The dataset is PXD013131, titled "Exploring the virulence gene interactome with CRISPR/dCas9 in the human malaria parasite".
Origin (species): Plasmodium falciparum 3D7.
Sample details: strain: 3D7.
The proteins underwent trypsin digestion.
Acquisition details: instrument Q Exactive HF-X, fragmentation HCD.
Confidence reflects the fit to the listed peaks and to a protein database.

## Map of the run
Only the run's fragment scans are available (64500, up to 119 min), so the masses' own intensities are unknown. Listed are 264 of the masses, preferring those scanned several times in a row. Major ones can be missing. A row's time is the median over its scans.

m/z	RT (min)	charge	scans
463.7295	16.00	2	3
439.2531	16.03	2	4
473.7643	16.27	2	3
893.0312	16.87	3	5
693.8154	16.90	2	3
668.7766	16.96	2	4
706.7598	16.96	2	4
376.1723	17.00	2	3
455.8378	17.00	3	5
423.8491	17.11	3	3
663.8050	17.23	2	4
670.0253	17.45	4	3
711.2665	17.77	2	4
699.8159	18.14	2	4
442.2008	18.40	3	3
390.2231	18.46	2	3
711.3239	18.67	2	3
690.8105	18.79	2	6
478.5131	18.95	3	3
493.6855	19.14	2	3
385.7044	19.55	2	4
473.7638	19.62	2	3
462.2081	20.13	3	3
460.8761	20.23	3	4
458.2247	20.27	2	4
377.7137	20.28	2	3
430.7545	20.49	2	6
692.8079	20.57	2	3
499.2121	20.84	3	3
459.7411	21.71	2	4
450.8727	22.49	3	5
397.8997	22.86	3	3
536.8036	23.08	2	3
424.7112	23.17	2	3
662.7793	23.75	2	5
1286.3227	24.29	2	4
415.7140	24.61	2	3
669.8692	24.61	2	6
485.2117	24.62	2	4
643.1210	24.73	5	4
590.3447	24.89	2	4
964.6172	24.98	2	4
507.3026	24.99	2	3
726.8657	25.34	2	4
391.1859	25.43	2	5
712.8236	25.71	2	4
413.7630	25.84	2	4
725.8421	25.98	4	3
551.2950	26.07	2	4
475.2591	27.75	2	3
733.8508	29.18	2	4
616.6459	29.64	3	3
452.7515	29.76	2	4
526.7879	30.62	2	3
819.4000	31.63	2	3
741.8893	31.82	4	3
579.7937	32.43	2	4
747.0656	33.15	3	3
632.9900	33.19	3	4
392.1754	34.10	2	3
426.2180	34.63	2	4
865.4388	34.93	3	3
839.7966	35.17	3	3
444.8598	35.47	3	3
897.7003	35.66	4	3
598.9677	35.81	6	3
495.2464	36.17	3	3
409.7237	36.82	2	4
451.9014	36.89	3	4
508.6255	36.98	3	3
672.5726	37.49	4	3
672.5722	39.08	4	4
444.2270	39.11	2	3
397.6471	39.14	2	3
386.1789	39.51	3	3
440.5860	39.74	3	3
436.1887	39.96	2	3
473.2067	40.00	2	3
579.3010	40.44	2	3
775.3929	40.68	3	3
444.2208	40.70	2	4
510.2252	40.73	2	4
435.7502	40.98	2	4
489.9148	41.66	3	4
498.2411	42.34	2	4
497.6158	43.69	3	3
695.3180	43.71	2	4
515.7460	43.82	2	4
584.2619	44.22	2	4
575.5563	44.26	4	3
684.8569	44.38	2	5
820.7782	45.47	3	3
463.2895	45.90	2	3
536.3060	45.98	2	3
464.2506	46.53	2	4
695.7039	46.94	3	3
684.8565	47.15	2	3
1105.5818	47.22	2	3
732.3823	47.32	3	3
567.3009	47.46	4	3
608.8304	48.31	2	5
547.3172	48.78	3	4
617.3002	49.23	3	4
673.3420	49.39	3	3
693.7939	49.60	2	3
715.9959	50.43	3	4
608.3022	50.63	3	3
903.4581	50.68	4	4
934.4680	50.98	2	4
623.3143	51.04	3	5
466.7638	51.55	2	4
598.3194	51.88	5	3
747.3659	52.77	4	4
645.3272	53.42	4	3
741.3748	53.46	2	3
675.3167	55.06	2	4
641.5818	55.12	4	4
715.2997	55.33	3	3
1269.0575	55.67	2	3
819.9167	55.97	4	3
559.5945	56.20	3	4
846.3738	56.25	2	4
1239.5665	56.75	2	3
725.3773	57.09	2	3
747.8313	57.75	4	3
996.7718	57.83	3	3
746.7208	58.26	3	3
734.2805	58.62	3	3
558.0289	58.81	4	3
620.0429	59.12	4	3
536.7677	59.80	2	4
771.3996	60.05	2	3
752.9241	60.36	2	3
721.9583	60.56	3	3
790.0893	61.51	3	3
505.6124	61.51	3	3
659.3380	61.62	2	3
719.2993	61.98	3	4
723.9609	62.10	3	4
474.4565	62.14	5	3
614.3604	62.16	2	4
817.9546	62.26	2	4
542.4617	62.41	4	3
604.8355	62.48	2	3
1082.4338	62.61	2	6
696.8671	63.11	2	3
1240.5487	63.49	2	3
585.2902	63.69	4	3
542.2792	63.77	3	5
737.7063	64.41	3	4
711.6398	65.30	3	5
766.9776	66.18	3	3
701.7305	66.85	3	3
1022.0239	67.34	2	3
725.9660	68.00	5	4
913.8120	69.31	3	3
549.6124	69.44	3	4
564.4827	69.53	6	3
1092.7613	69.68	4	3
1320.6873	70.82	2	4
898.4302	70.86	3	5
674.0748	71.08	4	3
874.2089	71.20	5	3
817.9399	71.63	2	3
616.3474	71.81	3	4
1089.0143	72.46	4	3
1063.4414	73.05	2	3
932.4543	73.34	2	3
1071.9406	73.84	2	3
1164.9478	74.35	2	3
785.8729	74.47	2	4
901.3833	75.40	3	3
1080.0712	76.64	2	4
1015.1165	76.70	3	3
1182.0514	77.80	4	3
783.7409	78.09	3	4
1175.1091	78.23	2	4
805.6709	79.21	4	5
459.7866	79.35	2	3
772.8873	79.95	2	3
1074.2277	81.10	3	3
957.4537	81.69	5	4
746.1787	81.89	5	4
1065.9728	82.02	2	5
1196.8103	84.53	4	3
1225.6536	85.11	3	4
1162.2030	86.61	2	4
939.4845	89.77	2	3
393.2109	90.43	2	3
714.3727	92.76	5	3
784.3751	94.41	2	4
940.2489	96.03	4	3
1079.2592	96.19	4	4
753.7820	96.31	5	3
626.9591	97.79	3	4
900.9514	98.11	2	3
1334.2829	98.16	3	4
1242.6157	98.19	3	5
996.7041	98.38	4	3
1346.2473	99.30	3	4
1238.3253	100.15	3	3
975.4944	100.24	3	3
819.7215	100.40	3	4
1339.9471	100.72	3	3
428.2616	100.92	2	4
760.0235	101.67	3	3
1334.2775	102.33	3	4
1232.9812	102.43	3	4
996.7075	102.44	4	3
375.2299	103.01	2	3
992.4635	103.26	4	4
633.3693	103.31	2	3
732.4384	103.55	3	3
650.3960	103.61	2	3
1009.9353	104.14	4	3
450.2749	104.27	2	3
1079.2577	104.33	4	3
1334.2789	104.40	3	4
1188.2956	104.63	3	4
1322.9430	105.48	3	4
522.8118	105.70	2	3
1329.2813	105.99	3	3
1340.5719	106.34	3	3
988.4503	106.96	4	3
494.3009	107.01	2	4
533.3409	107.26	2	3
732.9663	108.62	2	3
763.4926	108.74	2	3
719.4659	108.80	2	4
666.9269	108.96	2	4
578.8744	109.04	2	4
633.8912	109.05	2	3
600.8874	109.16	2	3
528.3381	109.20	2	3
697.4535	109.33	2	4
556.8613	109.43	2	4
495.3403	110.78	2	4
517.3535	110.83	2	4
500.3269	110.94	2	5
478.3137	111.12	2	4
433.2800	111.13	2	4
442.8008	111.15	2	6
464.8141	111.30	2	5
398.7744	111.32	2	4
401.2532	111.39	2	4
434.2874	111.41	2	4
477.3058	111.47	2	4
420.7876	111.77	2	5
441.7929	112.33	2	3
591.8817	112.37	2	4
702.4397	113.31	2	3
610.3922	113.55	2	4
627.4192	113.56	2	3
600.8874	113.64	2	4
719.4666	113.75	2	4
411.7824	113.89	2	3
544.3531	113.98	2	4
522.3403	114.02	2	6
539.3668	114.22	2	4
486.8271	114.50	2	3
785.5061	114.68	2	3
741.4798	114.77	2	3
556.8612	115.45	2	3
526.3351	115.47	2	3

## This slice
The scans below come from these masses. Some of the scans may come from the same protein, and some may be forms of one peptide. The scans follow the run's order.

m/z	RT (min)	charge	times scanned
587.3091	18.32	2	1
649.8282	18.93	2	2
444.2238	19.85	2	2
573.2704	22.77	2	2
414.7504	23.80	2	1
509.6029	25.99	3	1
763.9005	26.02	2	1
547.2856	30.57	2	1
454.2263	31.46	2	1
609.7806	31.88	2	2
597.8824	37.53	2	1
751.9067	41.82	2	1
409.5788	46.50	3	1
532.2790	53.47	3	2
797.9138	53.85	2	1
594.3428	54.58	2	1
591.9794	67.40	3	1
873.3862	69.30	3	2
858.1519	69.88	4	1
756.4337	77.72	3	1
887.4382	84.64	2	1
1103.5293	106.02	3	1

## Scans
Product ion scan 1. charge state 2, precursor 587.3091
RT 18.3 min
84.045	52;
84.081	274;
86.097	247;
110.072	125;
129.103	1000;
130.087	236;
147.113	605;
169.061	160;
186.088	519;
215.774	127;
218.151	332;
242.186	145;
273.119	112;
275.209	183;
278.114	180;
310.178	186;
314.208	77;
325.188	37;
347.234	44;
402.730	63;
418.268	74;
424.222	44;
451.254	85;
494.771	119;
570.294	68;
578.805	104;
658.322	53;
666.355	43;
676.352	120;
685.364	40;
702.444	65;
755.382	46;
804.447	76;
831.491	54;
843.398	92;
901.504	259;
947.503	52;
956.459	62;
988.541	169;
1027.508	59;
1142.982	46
Ranked matches:
* GQSPKEESIAK, 99%
From: Small ribosomal subunit protein uS2 (RPS2, Q8IJD4)
Fragment matches:
84.045	Imm-E-H2O
84.081	Imm-K-NH3
86.097	Imm-L/I
129.103	y1-H2O+
130.087	y1-NH3+
147.113	y1+
169.061	b2-NH3+
186.088	b2+
218.151	y2+
273.119	b3+
314.208	y3-NH3+
402.730	y7++
418.268	y4+
451.254	y8++
494.771	y9++
578.805	parent-NH3++
676.352	y6+
804.447	y7+
843.398	b8+
901.504	y8+
956.459	b9+
988.541	y9+
1027.508	b10+

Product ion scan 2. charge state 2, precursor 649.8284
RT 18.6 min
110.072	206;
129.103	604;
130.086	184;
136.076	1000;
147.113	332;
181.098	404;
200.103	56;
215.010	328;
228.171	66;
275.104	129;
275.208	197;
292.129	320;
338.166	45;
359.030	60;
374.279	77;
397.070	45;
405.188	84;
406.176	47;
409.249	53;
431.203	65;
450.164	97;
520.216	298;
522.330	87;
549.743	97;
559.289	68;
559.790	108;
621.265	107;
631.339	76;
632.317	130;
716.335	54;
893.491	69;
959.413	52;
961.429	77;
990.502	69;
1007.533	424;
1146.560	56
Ranked matches:
* YQNNQNYVKK, 99%
From: RNA-binding protein musashi, putative (PF3D7_0916700, Q8I2Y5)
Fragment matches:
129.103	y1-H2O+
130.086	y1-NH3+
136.076	Imm-Y
147.113	y1+
228.171	int(VK)
275.104	b2-NH3+
275.208	y2+
292.129	b2+
374.279	y3+
406.176	b3+
520.216	b4+
559.790	y9-NH3++
893.491	y7+
990.502	y8-NH3+
1007.533	y8+

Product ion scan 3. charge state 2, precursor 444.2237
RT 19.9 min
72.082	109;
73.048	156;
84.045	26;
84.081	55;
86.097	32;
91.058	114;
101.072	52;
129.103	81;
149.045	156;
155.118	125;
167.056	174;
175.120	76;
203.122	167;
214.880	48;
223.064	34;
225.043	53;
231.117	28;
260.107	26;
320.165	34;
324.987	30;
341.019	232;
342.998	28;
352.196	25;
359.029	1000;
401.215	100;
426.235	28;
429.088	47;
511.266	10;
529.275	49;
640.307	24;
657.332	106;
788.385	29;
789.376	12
Ranked matches:
* VMQQPER, 99%
From: RNA-binding protein musashi, putative (PF3D7_0916700, Q8I2Y5)
Fragment matches:
72.082	Imm-V
84.045	Imm-E-H2O
101.072	Imm-Q
175.120	y1+
203.122	a2+
231.117	b2+
320.165	y5-H2O++
401.215	y3+
511.266	y4-H2O+
529.275	y4+
640.307	y5-NH3+
657.332	y5+

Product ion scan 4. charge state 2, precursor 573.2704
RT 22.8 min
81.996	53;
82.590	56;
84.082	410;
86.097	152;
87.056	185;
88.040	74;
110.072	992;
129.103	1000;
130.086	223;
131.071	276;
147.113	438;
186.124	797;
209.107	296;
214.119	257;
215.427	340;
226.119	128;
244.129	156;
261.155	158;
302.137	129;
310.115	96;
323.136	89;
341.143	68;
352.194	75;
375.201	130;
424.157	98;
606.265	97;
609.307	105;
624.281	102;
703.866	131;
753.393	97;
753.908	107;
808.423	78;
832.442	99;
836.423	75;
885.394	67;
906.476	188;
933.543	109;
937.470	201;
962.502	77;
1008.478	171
Ranked matches:
* HGDNISFNNK, 99%
From: Uncharacterized protein (PF3D7_1410700, Q8ILY8)
Fragment matches:
84.082	Imm-K-NH3
86.097	Imm-L/I
87.056	Imm-N
88.040	Imm-D
110.072	Imm-H
129.103	y1-H2O+
130.086	y1-NH3+
147.113	y1+
244.129	y2-NH3+
261.155	y2+
310.115	b3+
375.201	y3+
424.157	b4+
606.265	b6-H2O+
609.307	y5+
624.281	b6+
836.423	y7+
885.394	b8+
1008.478	y9+

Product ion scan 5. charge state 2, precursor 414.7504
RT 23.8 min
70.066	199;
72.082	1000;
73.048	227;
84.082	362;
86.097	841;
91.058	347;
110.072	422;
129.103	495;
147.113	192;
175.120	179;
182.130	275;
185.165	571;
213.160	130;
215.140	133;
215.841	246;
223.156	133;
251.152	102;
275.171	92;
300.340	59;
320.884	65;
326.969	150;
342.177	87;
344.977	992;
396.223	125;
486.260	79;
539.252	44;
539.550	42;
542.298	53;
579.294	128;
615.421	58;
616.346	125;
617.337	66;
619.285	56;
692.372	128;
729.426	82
Ranked matches:
* VLNNIQK, 45%
* VLLQNNK, 5%
From: Uncharacterized protein (PF3D7_1310400, Q8IEL1), if the peptide is right
Fragment matches under the best match:
72.082	Imm-V
84.082	Imm-K-NH3
86.097	Imm-L/I
129.103	y1-H2O+
147.113	y1+
185.165	a2+
213.160	b2+
275.171	y2+
342.177	int(LNN)
616.346	y5+
729.426	y6+

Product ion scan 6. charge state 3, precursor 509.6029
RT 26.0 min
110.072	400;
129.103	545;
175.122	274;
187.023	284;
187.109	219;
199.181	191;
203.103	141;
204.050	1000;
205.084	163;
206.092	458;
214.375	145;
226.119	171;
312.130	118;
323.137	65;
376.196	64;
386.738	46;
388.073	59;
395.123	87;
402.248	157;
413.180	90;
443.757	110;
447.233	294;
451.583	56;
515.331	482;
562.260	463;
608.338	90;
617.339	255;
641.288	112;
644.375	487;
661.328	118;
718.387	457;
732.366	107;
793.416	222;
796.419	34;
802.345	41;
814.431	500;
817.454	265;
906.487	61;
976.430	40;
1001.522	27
Ranked matches:
* SSHTLDNKELQVR, 99%
From: RNA-binding protein musashi, putative (PF3D7_0916700, Q8I2Y5)
Fragment matches:
110.072	Imm-H
175.122	y1+
312.130	b3+
386.738	y6++
402.248	y3+
413.180	b4+
443.757	y7++
451.583	y11+++
515.331	y4+
608.338	y10++
641.288	b6+
644.375	y5+
1001.522	y8+

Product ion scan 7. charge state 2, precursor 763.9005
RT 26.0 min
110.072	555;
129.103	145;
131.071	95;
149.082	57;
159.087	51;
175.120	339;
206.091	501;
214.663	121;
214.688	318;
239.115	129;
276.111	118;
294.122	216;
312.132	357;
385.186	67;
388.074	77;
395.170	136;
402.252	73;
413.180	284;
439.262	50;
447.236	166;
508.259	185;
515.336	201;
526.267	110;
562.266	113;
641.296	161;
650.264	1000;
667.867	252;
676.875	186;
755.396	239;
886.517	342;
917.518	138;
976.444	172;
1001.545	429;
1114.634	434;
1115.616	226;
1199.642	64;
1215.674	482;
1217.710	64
The same neutral mass as scan 6, in a different charge state and at about the same time. Recurring here: that scan's b3+, b4+, b6+, y1+, y3+ and y4+.
Ranked matches:
* SSHTLDNKELQVR, 99%
From: RNA-binding protein musashi, putative (PF3D7_0916700, Q8I2Y5)
Fragment matches:
110.072	Imm-H
175.120	y1+
239.115	int(HT)
294.122	b3-H2O+
312.132	b3+
385.186	a4+
395.170	b4-H2O+
402.252	y3+
413.180	b4+
508.259	b5-H2O+
515.336	y4+
526.267	b5+
641.296	b6+
667.867	y11-H2O++
676.875	y11++
755.396	parent-NH3++
886.517	y7+
1001.545	y8+
1114.634	y9+
1215.674	y10+

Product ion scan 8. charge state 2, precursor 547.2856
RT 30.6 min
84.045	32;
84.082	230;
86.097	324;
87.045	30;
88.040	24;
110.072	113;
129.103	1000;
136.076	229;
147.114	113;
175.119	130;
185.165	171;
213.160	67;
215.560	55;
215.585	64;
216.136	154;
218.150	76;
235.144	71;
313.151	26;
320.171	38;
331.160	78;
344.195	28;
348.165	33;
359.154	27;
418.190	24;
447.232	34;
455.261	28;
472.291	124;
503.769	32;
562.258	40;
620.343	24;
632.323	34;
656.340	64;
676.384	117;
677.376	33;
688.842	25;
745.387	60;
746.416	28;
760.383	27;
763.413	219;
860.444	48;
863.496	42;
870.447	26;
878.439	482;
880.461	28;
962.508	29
Ranked matches:
* SKDSGFPSIR, 99%
From: Inner membrane complex protein 1g, putative (PF3D7_0525800, Q8I3K7)
Fragment matches:
84.082	Imm-K-NH3
86.097	Imm-L/I
88.040	Imm-D
175.119	y1+
216.136	b2+
313.151	b3-H2O+
331.160	b3+
418.190	b4+
455.261	y4-NH3+
472.291	y4+
503.769	y9++
676.384	y6+
745.387	y7-H2O+
763.413	y7+
878.439	y8+

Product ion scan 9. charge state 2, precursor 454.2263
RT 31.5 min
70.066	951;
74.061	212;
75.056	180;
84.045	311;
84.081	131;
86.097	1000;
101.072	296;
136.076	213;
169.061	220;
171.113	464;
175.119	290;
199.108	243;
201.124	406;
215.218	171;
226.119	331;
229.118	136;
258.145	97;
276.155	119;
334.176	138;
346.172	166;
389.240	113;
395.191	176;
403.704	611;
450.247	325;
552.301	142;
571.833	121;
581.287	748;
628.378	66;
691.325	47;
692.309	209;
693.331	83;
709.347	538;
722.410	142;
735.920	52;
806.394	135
Ranked matches:
* TPQMFQR, 99%
From: Inner membrane complex protein 1g, putative (PF3D7_0525800, Q8I3K7)
Fragment matches:
70.066	Imm-P
74.061	a1+
84.045	Imm-Q-NH3
101.072	Imm-Q
171.113	a2+
175.119	y1+
199.108	b2+
226.119	int(PQ)
395.191	y6-NH3++
403.704	y6++
450.247	y3+
581.287	y4+
709.347	y5+
806.394	y6+

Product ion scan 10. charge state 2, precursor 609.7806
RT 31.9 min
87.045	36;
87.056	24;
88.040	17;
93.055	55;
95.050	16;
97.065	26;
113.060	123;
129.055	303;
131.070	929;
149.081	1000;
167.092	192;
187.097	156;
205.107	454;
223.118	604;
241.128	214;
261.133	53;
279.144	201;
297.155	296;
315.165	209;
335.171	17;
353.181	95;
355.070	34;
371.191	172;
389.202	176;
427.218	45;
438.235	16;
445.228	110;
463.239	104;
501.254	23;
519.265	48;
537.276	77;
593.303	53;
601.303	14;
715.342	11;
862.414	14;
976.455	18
Ranked matches:
* NQNFNYYQK, 90%
From: RNA-binding protein musashi, putative (PF3D7_0916700, Q8I2Y5)
Fragment matches:
87.056	a1+
438.235	y3+
601.303	y4+
715.342	y5+
862.414	y6+
976.455	y7+

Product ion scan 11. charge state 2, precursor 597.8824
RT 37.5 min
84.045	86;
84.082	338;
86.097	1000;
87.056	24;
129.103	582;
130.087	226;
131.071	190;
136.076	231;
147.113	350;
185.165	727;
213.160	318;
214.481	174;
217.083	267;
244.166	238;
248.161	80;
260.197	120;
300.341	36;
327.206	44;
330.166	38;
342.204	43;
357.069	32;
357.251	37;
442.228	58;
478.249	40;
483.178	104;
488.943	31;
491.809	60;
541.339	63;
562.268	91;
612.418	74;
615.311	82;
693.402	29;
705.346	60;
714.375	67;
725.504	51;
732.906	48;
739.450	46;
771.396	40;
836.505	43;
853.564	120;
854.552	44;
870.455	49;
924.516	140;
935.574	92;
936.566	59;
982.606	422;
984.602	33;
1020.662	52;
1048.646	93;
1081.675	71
Ranked matches:
* IVEQIRPVIK, 99%
From: Inner membrane complex protein 1g, putative (PF3D7_0525800, Q8I3K7)
Fragment matches:
84.045	Imm-E-H2O
84.082	Imm-K-NH3
86.097	Imm-L/I
129.103	y1-H2O+
130.087	y1-NH3+
147.113	y1+
185.165	a2+
213.160	b2+
260.197	y2+
342.204	b3+
491.809	y8++
541.339	y9++
612.418	y5+
725.504	y6+
739.450	b6+
836.505	b7+
853.564	y7+
935.574	b8+
982.606	y8+
1020.662	a9+
1048.646	b9+
1081.675	y9+

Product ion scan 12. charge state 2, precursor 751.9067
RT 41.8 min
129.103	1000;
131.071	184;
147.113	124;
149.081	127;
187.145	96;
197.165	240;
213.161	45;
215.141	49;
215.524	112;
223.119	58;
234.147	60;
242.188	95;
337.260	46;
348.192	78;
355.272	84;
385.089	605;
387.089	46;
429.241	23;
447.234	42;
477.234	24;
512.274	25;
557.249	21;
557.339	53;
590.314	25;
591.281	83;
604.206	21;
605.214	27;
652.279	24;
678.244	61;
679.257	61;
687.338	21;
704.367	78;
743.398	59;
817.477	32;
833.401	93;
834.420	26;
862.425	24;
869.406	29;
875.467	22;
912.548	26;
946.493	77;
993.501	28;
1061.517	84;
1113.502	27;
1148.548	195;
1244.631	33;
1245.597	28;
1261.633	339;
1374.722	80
Ranked matches:
* KILSDIELNENSK, 99%
From: Phosphoethanolamine N-methyltransferase (PMT, Q8IDQ9)
Fragment matches:
129.103	y1-H2O+
147.113	y1+
234.147	y2+
242.188	b2+
337.260	b3-H2O+
348.192	y3+
355.272	b3+
477.234	y4+
557.339	b5+
591.281	y5+
687.338	y6-NH3+
704.367	y6+
743.398	parent-NH3++
833.401	y7+
912.548	b8+
946.493	y8+
1061.517	y9+
1148.548	y10+
1244.631	y11-NH3+
1261.633	y11+
1374.722	y12+

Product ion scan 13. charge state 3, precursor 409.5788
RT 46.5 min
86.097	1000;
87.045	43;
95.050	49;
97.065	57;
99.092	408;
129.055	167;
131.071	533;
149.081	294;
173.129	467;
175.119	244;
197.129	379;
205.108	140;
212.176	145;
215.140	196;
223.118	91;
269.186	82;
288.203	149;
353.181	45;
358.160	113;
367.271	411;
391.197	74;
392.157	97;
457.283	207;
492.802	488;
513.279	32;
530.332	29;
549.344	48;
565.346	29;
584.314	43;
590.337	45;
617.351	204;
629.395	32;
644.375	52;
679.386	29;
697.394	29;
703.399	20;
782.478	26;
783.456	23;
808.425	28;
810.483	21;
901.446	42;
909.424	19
Ranked matches:
* EVQRIAELLR, 99%
From: EMP1 protein (A0A5P1A2T7)
Fragment matches:
86.097	Imm-L/I
175.119	y1+
288.203	y2+
513.279	b4+
530.332	y4+
549.344	y9++
679.386	b6-H2O+
697.394	b6+
808.425	b7-H2O+

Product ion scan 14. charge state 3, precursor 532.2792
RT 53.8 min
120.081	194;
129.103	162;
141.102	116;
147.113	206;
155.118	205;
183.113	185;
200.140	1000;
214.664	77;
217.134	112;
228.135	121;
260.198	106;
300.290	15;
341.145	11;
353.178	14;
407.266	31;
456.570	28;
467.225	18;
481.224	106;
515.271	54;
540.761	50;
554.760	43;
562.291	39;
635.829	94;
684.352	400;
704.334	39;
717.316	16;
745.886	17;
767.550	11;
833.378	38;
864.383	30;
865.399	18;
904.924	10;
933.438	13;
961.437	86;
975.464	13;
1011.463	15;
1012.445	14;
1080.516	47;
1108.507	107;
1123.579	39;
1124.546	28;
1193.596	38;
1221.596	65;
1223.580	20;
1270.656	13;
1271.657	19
Ranked matches:
* NIPFSTRDEQFLK, 99%
From: RNA-binding protein musashi, putative (PF3D7_0916700, Q8I2Y5)
Fragment matches:
120.081	Imm-F
129.103	y1-H2O+
147.113	y1+
200.140	a2+
228.135	b2+
260.198	y2+
407.266	y3+
456.570	y11+++
562.291	y9++
635.829	y10++
684.352	y11++
704.334	int(PFSTRD)
1123.579	y9+
1270.656	y10+
1271.657	y10+ iso1

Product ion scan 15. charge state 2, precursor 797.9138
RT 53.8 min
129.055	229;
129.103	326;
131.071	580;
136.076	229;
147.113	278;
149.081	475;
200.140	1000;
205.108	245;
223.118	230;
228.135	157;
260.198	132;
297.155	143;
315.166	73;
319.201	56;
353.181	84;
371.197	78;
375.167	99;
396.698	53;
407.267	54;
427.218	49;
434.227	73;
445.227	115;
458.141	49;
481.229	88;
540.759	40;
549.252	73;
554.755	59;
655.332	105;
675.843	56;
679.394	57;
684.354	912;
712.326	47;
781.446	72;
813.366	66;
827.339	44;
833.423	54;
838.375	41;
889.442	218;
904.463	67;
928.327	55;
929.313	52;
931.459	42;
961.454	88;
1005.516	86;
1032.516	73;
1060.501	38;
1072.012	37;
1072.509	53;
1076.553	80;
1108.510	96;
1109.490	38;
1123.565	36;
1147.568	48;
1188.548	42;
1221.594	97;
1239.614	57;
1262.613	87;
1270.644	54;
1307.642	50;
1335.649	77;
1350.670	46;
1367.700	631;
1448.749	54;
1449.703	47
The same neutral mass as scan 14, in a different charge state and at about the same time. Recurring here: scan 14's b2+, y1+, y2+, y3+, y10+ and y11++.
Ranked matches:
* NIPFSTRDEQFLK, 99%
From: RNA-binding protein musashi, putative (PF3D7_0916700, Q8I2Y5)
Fragment matches:
129.103	y1-H2O+
147.113	y1+
200.140	a2+
228.135	b2+
260.198	y2+
407.267	y3+
675.843	y11-NH3++
684.354	y11++
931.459	b8+
1032.516	a9+
1060.501	b9+
1270.644	y10+
1307.642	a11+
1335.649	b11+
1350.670	y11-NH3+
1367.700	y11+

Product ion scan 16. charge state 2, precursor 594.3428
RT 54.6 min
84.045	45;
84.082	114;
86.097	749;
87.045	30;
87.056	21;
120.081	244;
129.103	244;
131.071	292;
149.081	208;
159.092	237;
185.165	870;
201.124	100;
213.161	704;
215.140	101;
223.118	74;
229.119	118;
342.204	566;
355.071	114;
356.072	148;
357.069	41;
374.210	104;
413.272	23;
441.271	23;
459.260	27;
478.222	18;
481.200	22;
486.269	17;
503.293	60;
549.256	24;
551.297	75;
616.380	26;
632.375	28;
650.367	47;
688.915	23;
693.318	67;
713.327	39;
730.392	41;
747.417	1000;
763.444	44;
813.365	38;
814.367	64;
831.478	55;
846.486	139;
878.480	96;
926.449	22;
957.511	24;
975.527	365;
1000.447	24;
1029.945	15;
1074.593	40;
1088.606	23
Ranked matches:
* IVEVPVYVNR, 99%
From: Inner membrane complex protein 1g, putative (PF3D7_0525800, Q8I3K7)
Fragment matches:
84.045	Imm-E-H2O
86.097	Imm-L/I
87.056	Imm-N
185.165	a2+
201.124	int(VE-CO)
213.161	b2+
229.119	int(VE)
342.204	b3+
374.210	y6++
441.271	b4+
459.260	int(VPVY)
551.297	y4+
650.367	y5+
730.392	y6-NH3+
747.417	y6+
846.486	y7+
957.511	y8-H2O+
975.527	y8+
1074.593	y9+

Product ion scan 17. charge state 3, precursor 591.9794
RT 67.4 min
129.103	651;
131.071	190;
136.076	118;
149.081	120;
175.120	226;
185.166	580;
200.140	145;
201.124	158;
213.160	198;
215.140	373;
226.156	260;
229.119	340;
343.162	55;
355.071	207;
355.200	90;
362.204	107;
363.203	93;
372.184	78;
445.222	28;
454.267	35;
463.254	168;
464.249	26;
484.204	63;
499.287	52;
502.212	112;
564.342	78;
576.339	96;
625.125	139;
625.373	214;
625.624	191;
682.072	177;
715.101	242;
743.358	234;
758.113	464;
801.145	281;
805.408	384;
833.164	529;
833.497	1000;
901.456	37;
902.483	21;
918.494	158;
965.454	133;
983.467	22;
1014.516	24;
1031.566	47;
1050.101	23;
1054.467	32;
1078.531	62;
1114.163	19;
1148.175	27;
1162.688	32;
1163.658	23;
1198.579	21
Ranked matches:
* DEKEIQILNDLTSQK, 99%
From: Inner membrane complex protein 1g, putative (PF3D7_0525800, Q8I3K7)
Fragment matches:
129.103	y1-H2O+
362.204	y3+
372.184	b6++
463.254	y4+
484.204	b4-H2O+
502.212	b4+
576.339	y5+
743.358	b6+
805.408	y7+
901.456	y8-NH3+
918.494	y8+
1031.566	y9+
1198.579	b10+

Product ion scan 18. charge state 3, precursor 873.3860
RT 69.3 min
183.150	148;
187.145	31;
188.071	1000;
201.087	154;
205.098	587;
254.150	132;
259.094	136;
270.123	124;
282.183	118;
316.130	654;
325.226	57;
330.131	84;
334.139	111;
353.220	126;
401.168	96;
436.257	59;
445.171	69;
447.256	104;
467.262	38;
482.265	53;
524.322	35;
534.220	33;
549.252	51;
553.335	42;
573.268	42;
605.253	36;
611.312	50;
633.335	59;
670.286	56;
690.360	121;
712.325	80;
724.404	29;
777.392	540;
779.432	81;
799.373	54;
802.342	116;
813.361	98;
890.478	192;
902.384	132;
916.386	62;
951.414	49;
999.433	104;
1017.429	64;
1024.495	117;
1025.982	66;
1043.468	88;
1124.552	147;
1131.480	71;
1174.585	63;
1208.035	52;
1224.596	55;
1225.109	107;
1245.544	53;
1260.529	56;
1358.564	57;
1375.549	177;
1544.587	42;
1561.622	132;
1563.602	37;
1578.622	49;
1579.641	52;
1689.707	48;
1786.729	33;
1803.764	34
Ranked matches:
* KEEWNDNTNEDWKNPIAAEEW, 99%
From: Small ribosomal subunit protein uS2 (RPS2, Q8IJD4)
Fragment matches:
205.098	y1+
282.183	int(PIA)
316.130	y2-H2O+
330.131	int(AEE)
334.139	y2+
353.220	int(PIAA)
401.168	int(AAEE)
445.171	y3-H2O+
482.265	int(PIAAE)
534.220	y4+
573.268	b4+
605.253	y5+
670.286	b5-NH3+
802.342	b6+
902.384	b14++
916.386	b7+
999.433	b8-H2O+
1017.429	b8+
1131.480	b9+
1245.544	y20++
1260.529	b10+
1375.549	b11+
1544.587	b12-NH3+
1561.622	b12+
1689.707	b13+
1786.729	b14-NH3+
1803.764	b14+

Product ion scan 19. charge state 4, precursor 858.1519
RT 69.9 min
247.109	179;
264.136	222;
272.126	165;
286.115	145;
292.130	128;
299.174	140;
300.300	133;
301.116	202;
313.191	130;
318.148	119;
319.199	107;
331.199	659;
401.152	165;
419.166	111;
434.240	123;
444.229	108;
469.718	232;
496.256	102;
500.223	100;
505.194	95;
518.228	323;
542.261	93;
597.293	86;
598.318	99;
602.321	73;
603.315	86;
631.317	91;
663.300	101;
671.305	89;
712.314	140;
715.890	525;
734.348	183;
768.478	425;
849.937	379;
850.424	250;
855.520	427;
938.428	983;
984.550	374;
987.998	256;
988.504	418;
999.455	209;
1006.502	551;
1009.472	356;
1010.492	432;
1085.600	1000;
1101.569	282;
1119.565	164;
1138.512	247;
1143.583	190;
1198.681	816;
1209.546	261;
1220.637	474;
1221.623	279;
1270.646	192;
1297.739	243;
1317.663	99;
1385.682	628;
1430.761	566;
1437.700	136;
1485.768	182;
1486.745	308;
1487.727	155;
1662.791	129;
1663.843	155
Ranked matches:
* NLANEENTPTAPHLIENQYAAEAPYDEWTK, 90%
From: Small ribosomal subunit protein uS2 (RPS2, Q8IJD4)
Fragment matches:
299.174	b3+
434.240	y3+
469.718	y7++
542.261	b5+
671.305	b6+
938.428	y7+
1009.472	y8+
1138.512	y9+
1209.546	y10+

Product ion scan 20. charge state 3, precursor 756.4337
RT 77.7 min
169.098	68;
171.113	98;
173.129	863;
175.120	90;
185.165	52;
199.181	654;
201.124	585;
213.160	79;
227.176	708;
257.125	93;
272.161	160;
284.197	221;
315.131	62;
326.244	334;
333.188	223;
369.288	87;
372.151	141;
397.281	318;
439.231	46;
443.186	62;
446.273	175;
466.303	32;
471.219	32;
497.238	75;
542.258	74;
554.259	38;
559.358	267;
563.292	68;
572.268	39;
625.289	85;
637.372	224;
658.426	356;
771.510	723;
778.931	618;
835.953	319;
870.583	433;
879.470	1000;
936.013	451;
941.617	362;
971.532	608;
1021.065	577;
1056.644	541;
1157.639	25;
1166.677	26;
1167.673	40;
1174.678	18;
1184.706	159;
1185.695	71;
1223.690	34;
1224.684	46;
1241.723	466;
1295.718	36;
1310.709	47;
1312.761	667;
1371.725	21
Ranked matches:
* IIVAISNPADVVVVSARPFGSR, 99%
From: Small ribosomal subunit protein uS2 (RPS2, Q8IJD4)
Fragment matches:
169.098	int(PA)
171.113	int(VA)
173.129	int(IS-CO)
175.120	y1+
185.165	int(IV-CO)
199.181	a2+
201.124	int(IS)
213.160	int(IV)
227.176	b2+
272.161	int(AIS)
284.197	int(IVA)
326.244	b3+
369.288	a4+
397.281	b4+
563.292	y5+
637.372	y12++
778.931	y15++
835.953	y16++
879.470	y17++
936.013	y18++
971.532	y19++
1021.065	y20++
1157.639	y11-NH3+
1174.678	y11+

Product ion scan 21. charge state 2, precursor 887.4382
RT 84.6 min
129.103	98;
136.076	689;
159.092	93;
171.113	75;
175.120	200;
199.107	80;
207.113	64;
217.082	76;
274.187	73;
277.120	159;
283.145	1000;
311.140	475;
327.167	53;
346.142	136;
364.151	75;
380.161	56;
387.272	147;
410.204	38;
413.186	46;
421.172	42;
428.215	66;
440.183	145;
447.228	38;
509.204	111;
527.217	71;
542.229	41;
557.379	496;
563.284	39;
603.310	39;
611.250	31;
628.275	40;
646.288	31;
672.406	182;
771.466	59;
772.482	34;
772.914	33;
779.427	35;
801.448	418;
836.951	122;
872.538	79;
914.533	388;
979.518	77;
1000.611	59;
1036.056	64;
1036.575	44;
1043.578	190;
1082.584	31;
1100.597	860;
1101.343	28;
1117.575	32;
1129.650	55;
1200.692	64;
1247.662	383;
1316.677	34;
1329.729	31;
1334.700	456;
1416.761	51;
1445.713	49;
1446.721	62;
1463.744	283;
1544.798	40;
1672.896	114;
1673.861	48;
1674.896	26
Ranked matches:
* YFESFGEIEDGIIVR, 99%
From: RNA-binding protein musashi, putative (PF3D7_0916700, Q8I2Y5)
Fragment matches:
136.076	Imm-Y
171.113	int(GI)
175.120	y1+
217.082	int(ES)
274.187	y2+
277.120	int(FE)
283.145	a2+
311.140	b2+
346.142	int(FES-H2O)
364.151	int(FES)
387.272	y3+
421.172	int(ESFG)
440.183	b3+
447.228	int(FGEI)
509.204	b4-H2O+
527.217	b4+
557.379	y5+
672.406	y6+
801.448	y7+
914.533	y8+
1043.578	y9+
1082.584	y10-H2O+
1100.597	y10+
1247.662	y11+
1316.677	y12-H2O+
1334.700	y12+
1446.721	y13-NH3+
1463.744	y13+

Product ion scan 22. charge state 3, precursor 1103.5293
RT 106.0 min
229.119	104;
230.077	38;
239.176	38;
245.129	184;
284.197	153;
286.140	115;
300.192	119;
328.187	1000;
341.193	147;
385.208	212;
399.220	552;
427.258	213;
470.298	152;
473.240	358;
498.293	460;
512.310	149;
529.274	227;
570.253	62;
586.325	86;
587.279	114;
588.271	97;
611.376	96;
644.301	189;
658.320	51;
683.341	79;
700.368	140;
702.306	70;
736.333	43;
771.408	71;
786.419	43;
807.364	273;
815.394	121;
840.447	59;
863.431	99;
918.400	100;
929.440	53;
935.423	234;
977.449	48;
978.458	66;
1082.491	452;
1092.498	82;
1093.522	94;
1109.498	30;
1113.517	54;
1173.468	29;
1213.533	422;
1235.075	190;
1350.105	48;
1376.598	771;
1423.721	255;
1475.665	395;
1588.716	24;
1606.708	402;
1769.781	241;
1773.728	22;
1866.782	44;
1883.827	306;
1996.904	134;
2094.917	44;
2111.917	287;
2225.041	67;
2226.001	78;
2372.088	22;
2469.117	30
Ranked matches: unknown

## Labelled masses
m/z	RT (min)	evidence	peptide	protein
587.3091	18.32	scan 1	GQSPKEESIAK	RPS2
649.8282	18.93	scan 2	YQNNQNYVKK	RNA-binding protein musashi, putative (Q8I2Y5)
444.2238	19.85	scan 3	VMQQPER	RNA-binding protein musashi, putative (Q8I2Y5)
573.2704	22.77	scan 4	HGDNISFNNK	Uncharacterized protein (Q8ILY8)
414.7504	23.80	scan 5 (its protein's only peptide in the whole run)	VLNNIQK (only a guess)	Uncharacterized protein (Q8IEL1), if the peptide is right (rests on one peptide)
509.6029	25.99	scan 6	SSHTLDNKELQVR	RNA-binding protein musashi, putative (Q8I2Y5)
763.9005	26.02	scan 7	SSHTLDNKELQVR	RNA-binding protein musashi, putative (Q8I2Y5)
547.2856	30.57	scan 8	SKDSGFPSIR	Inner membrane complex protein 1g, putative (Q8I3K7)
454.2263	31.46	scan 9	TPQMFQR	Inner membrane complex protein 1g, putative (Q8I3K7)
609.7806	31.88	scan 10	NQNFNYYQK	RNA-binding protein musashi, putative (Q8I2Y5)
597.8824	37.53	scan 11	IVEQIRPVIK	Inner membrane complex protein 1g, putative (Q8I3K7)
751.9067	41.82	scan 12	KILSDIELNENSK	PMT
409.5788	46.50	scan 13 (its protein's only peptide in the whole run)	EVQRIAELLR	EMP1 protein (A0A5P1A2T7) (rests on one peptide)
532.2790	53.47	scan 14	NIPFSTRDEQFLK	RNA-binding protein musashi, putative (Q8I2Y5)
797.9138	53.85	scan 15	NIPFSTRDEQFLK	RNA-binding protein musashi, putative (Q8I2Y5)
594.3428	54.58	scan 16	IVEVPVYVNR	Inner membrane complex protein 1g, putative (Q8I3K7)
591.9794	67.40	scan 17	DEKEIQILNDLTSQK	Inner membrane complex protein 1g, putative (Q8I3K7)
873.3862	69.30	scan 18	KEEWNDNTNEDWKNPIAAEEW	RPS2
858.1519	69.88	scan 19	NLANEENTPTAPHLIENQYAAEAPYDEWTK	RPS2
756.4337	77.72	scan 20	IIVAISNPADVVVVSARPFGSR	RPS2
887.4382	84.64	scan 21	YFESFGEIEDGIIVR	RNA-binding protein musashi, putative (Q8I2Y5)
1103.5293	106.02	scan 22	no label	-

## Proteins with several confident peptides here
- Scans 1, 18, 19 and 20: 4 peptides of Small ribosomal subunit protein uS2 (RPS2, Q8IJD4). These scans cover residues 6-16, 63-84 and 213-263 of its 263 residues.
- Scans 2, 3, 6, 7, 10, 14, 15 and 21: 6 peptides of RNA-binding protein musashi, putative (PF3D7_0916700, Q8I2Y5). These scans cover residues 147-174, 200-212, 280-286 and 306-324 of its 388 residues.
- Scans 8, 9, 11, 16 and 17: 5 peptides of Inner membrane complex protein 1g, putative (PF3D7_0525800, Q8I3K7). These scans cover residues 72-81, 120-129, 194-208, 274-283 and 287-293 of its 300 residues.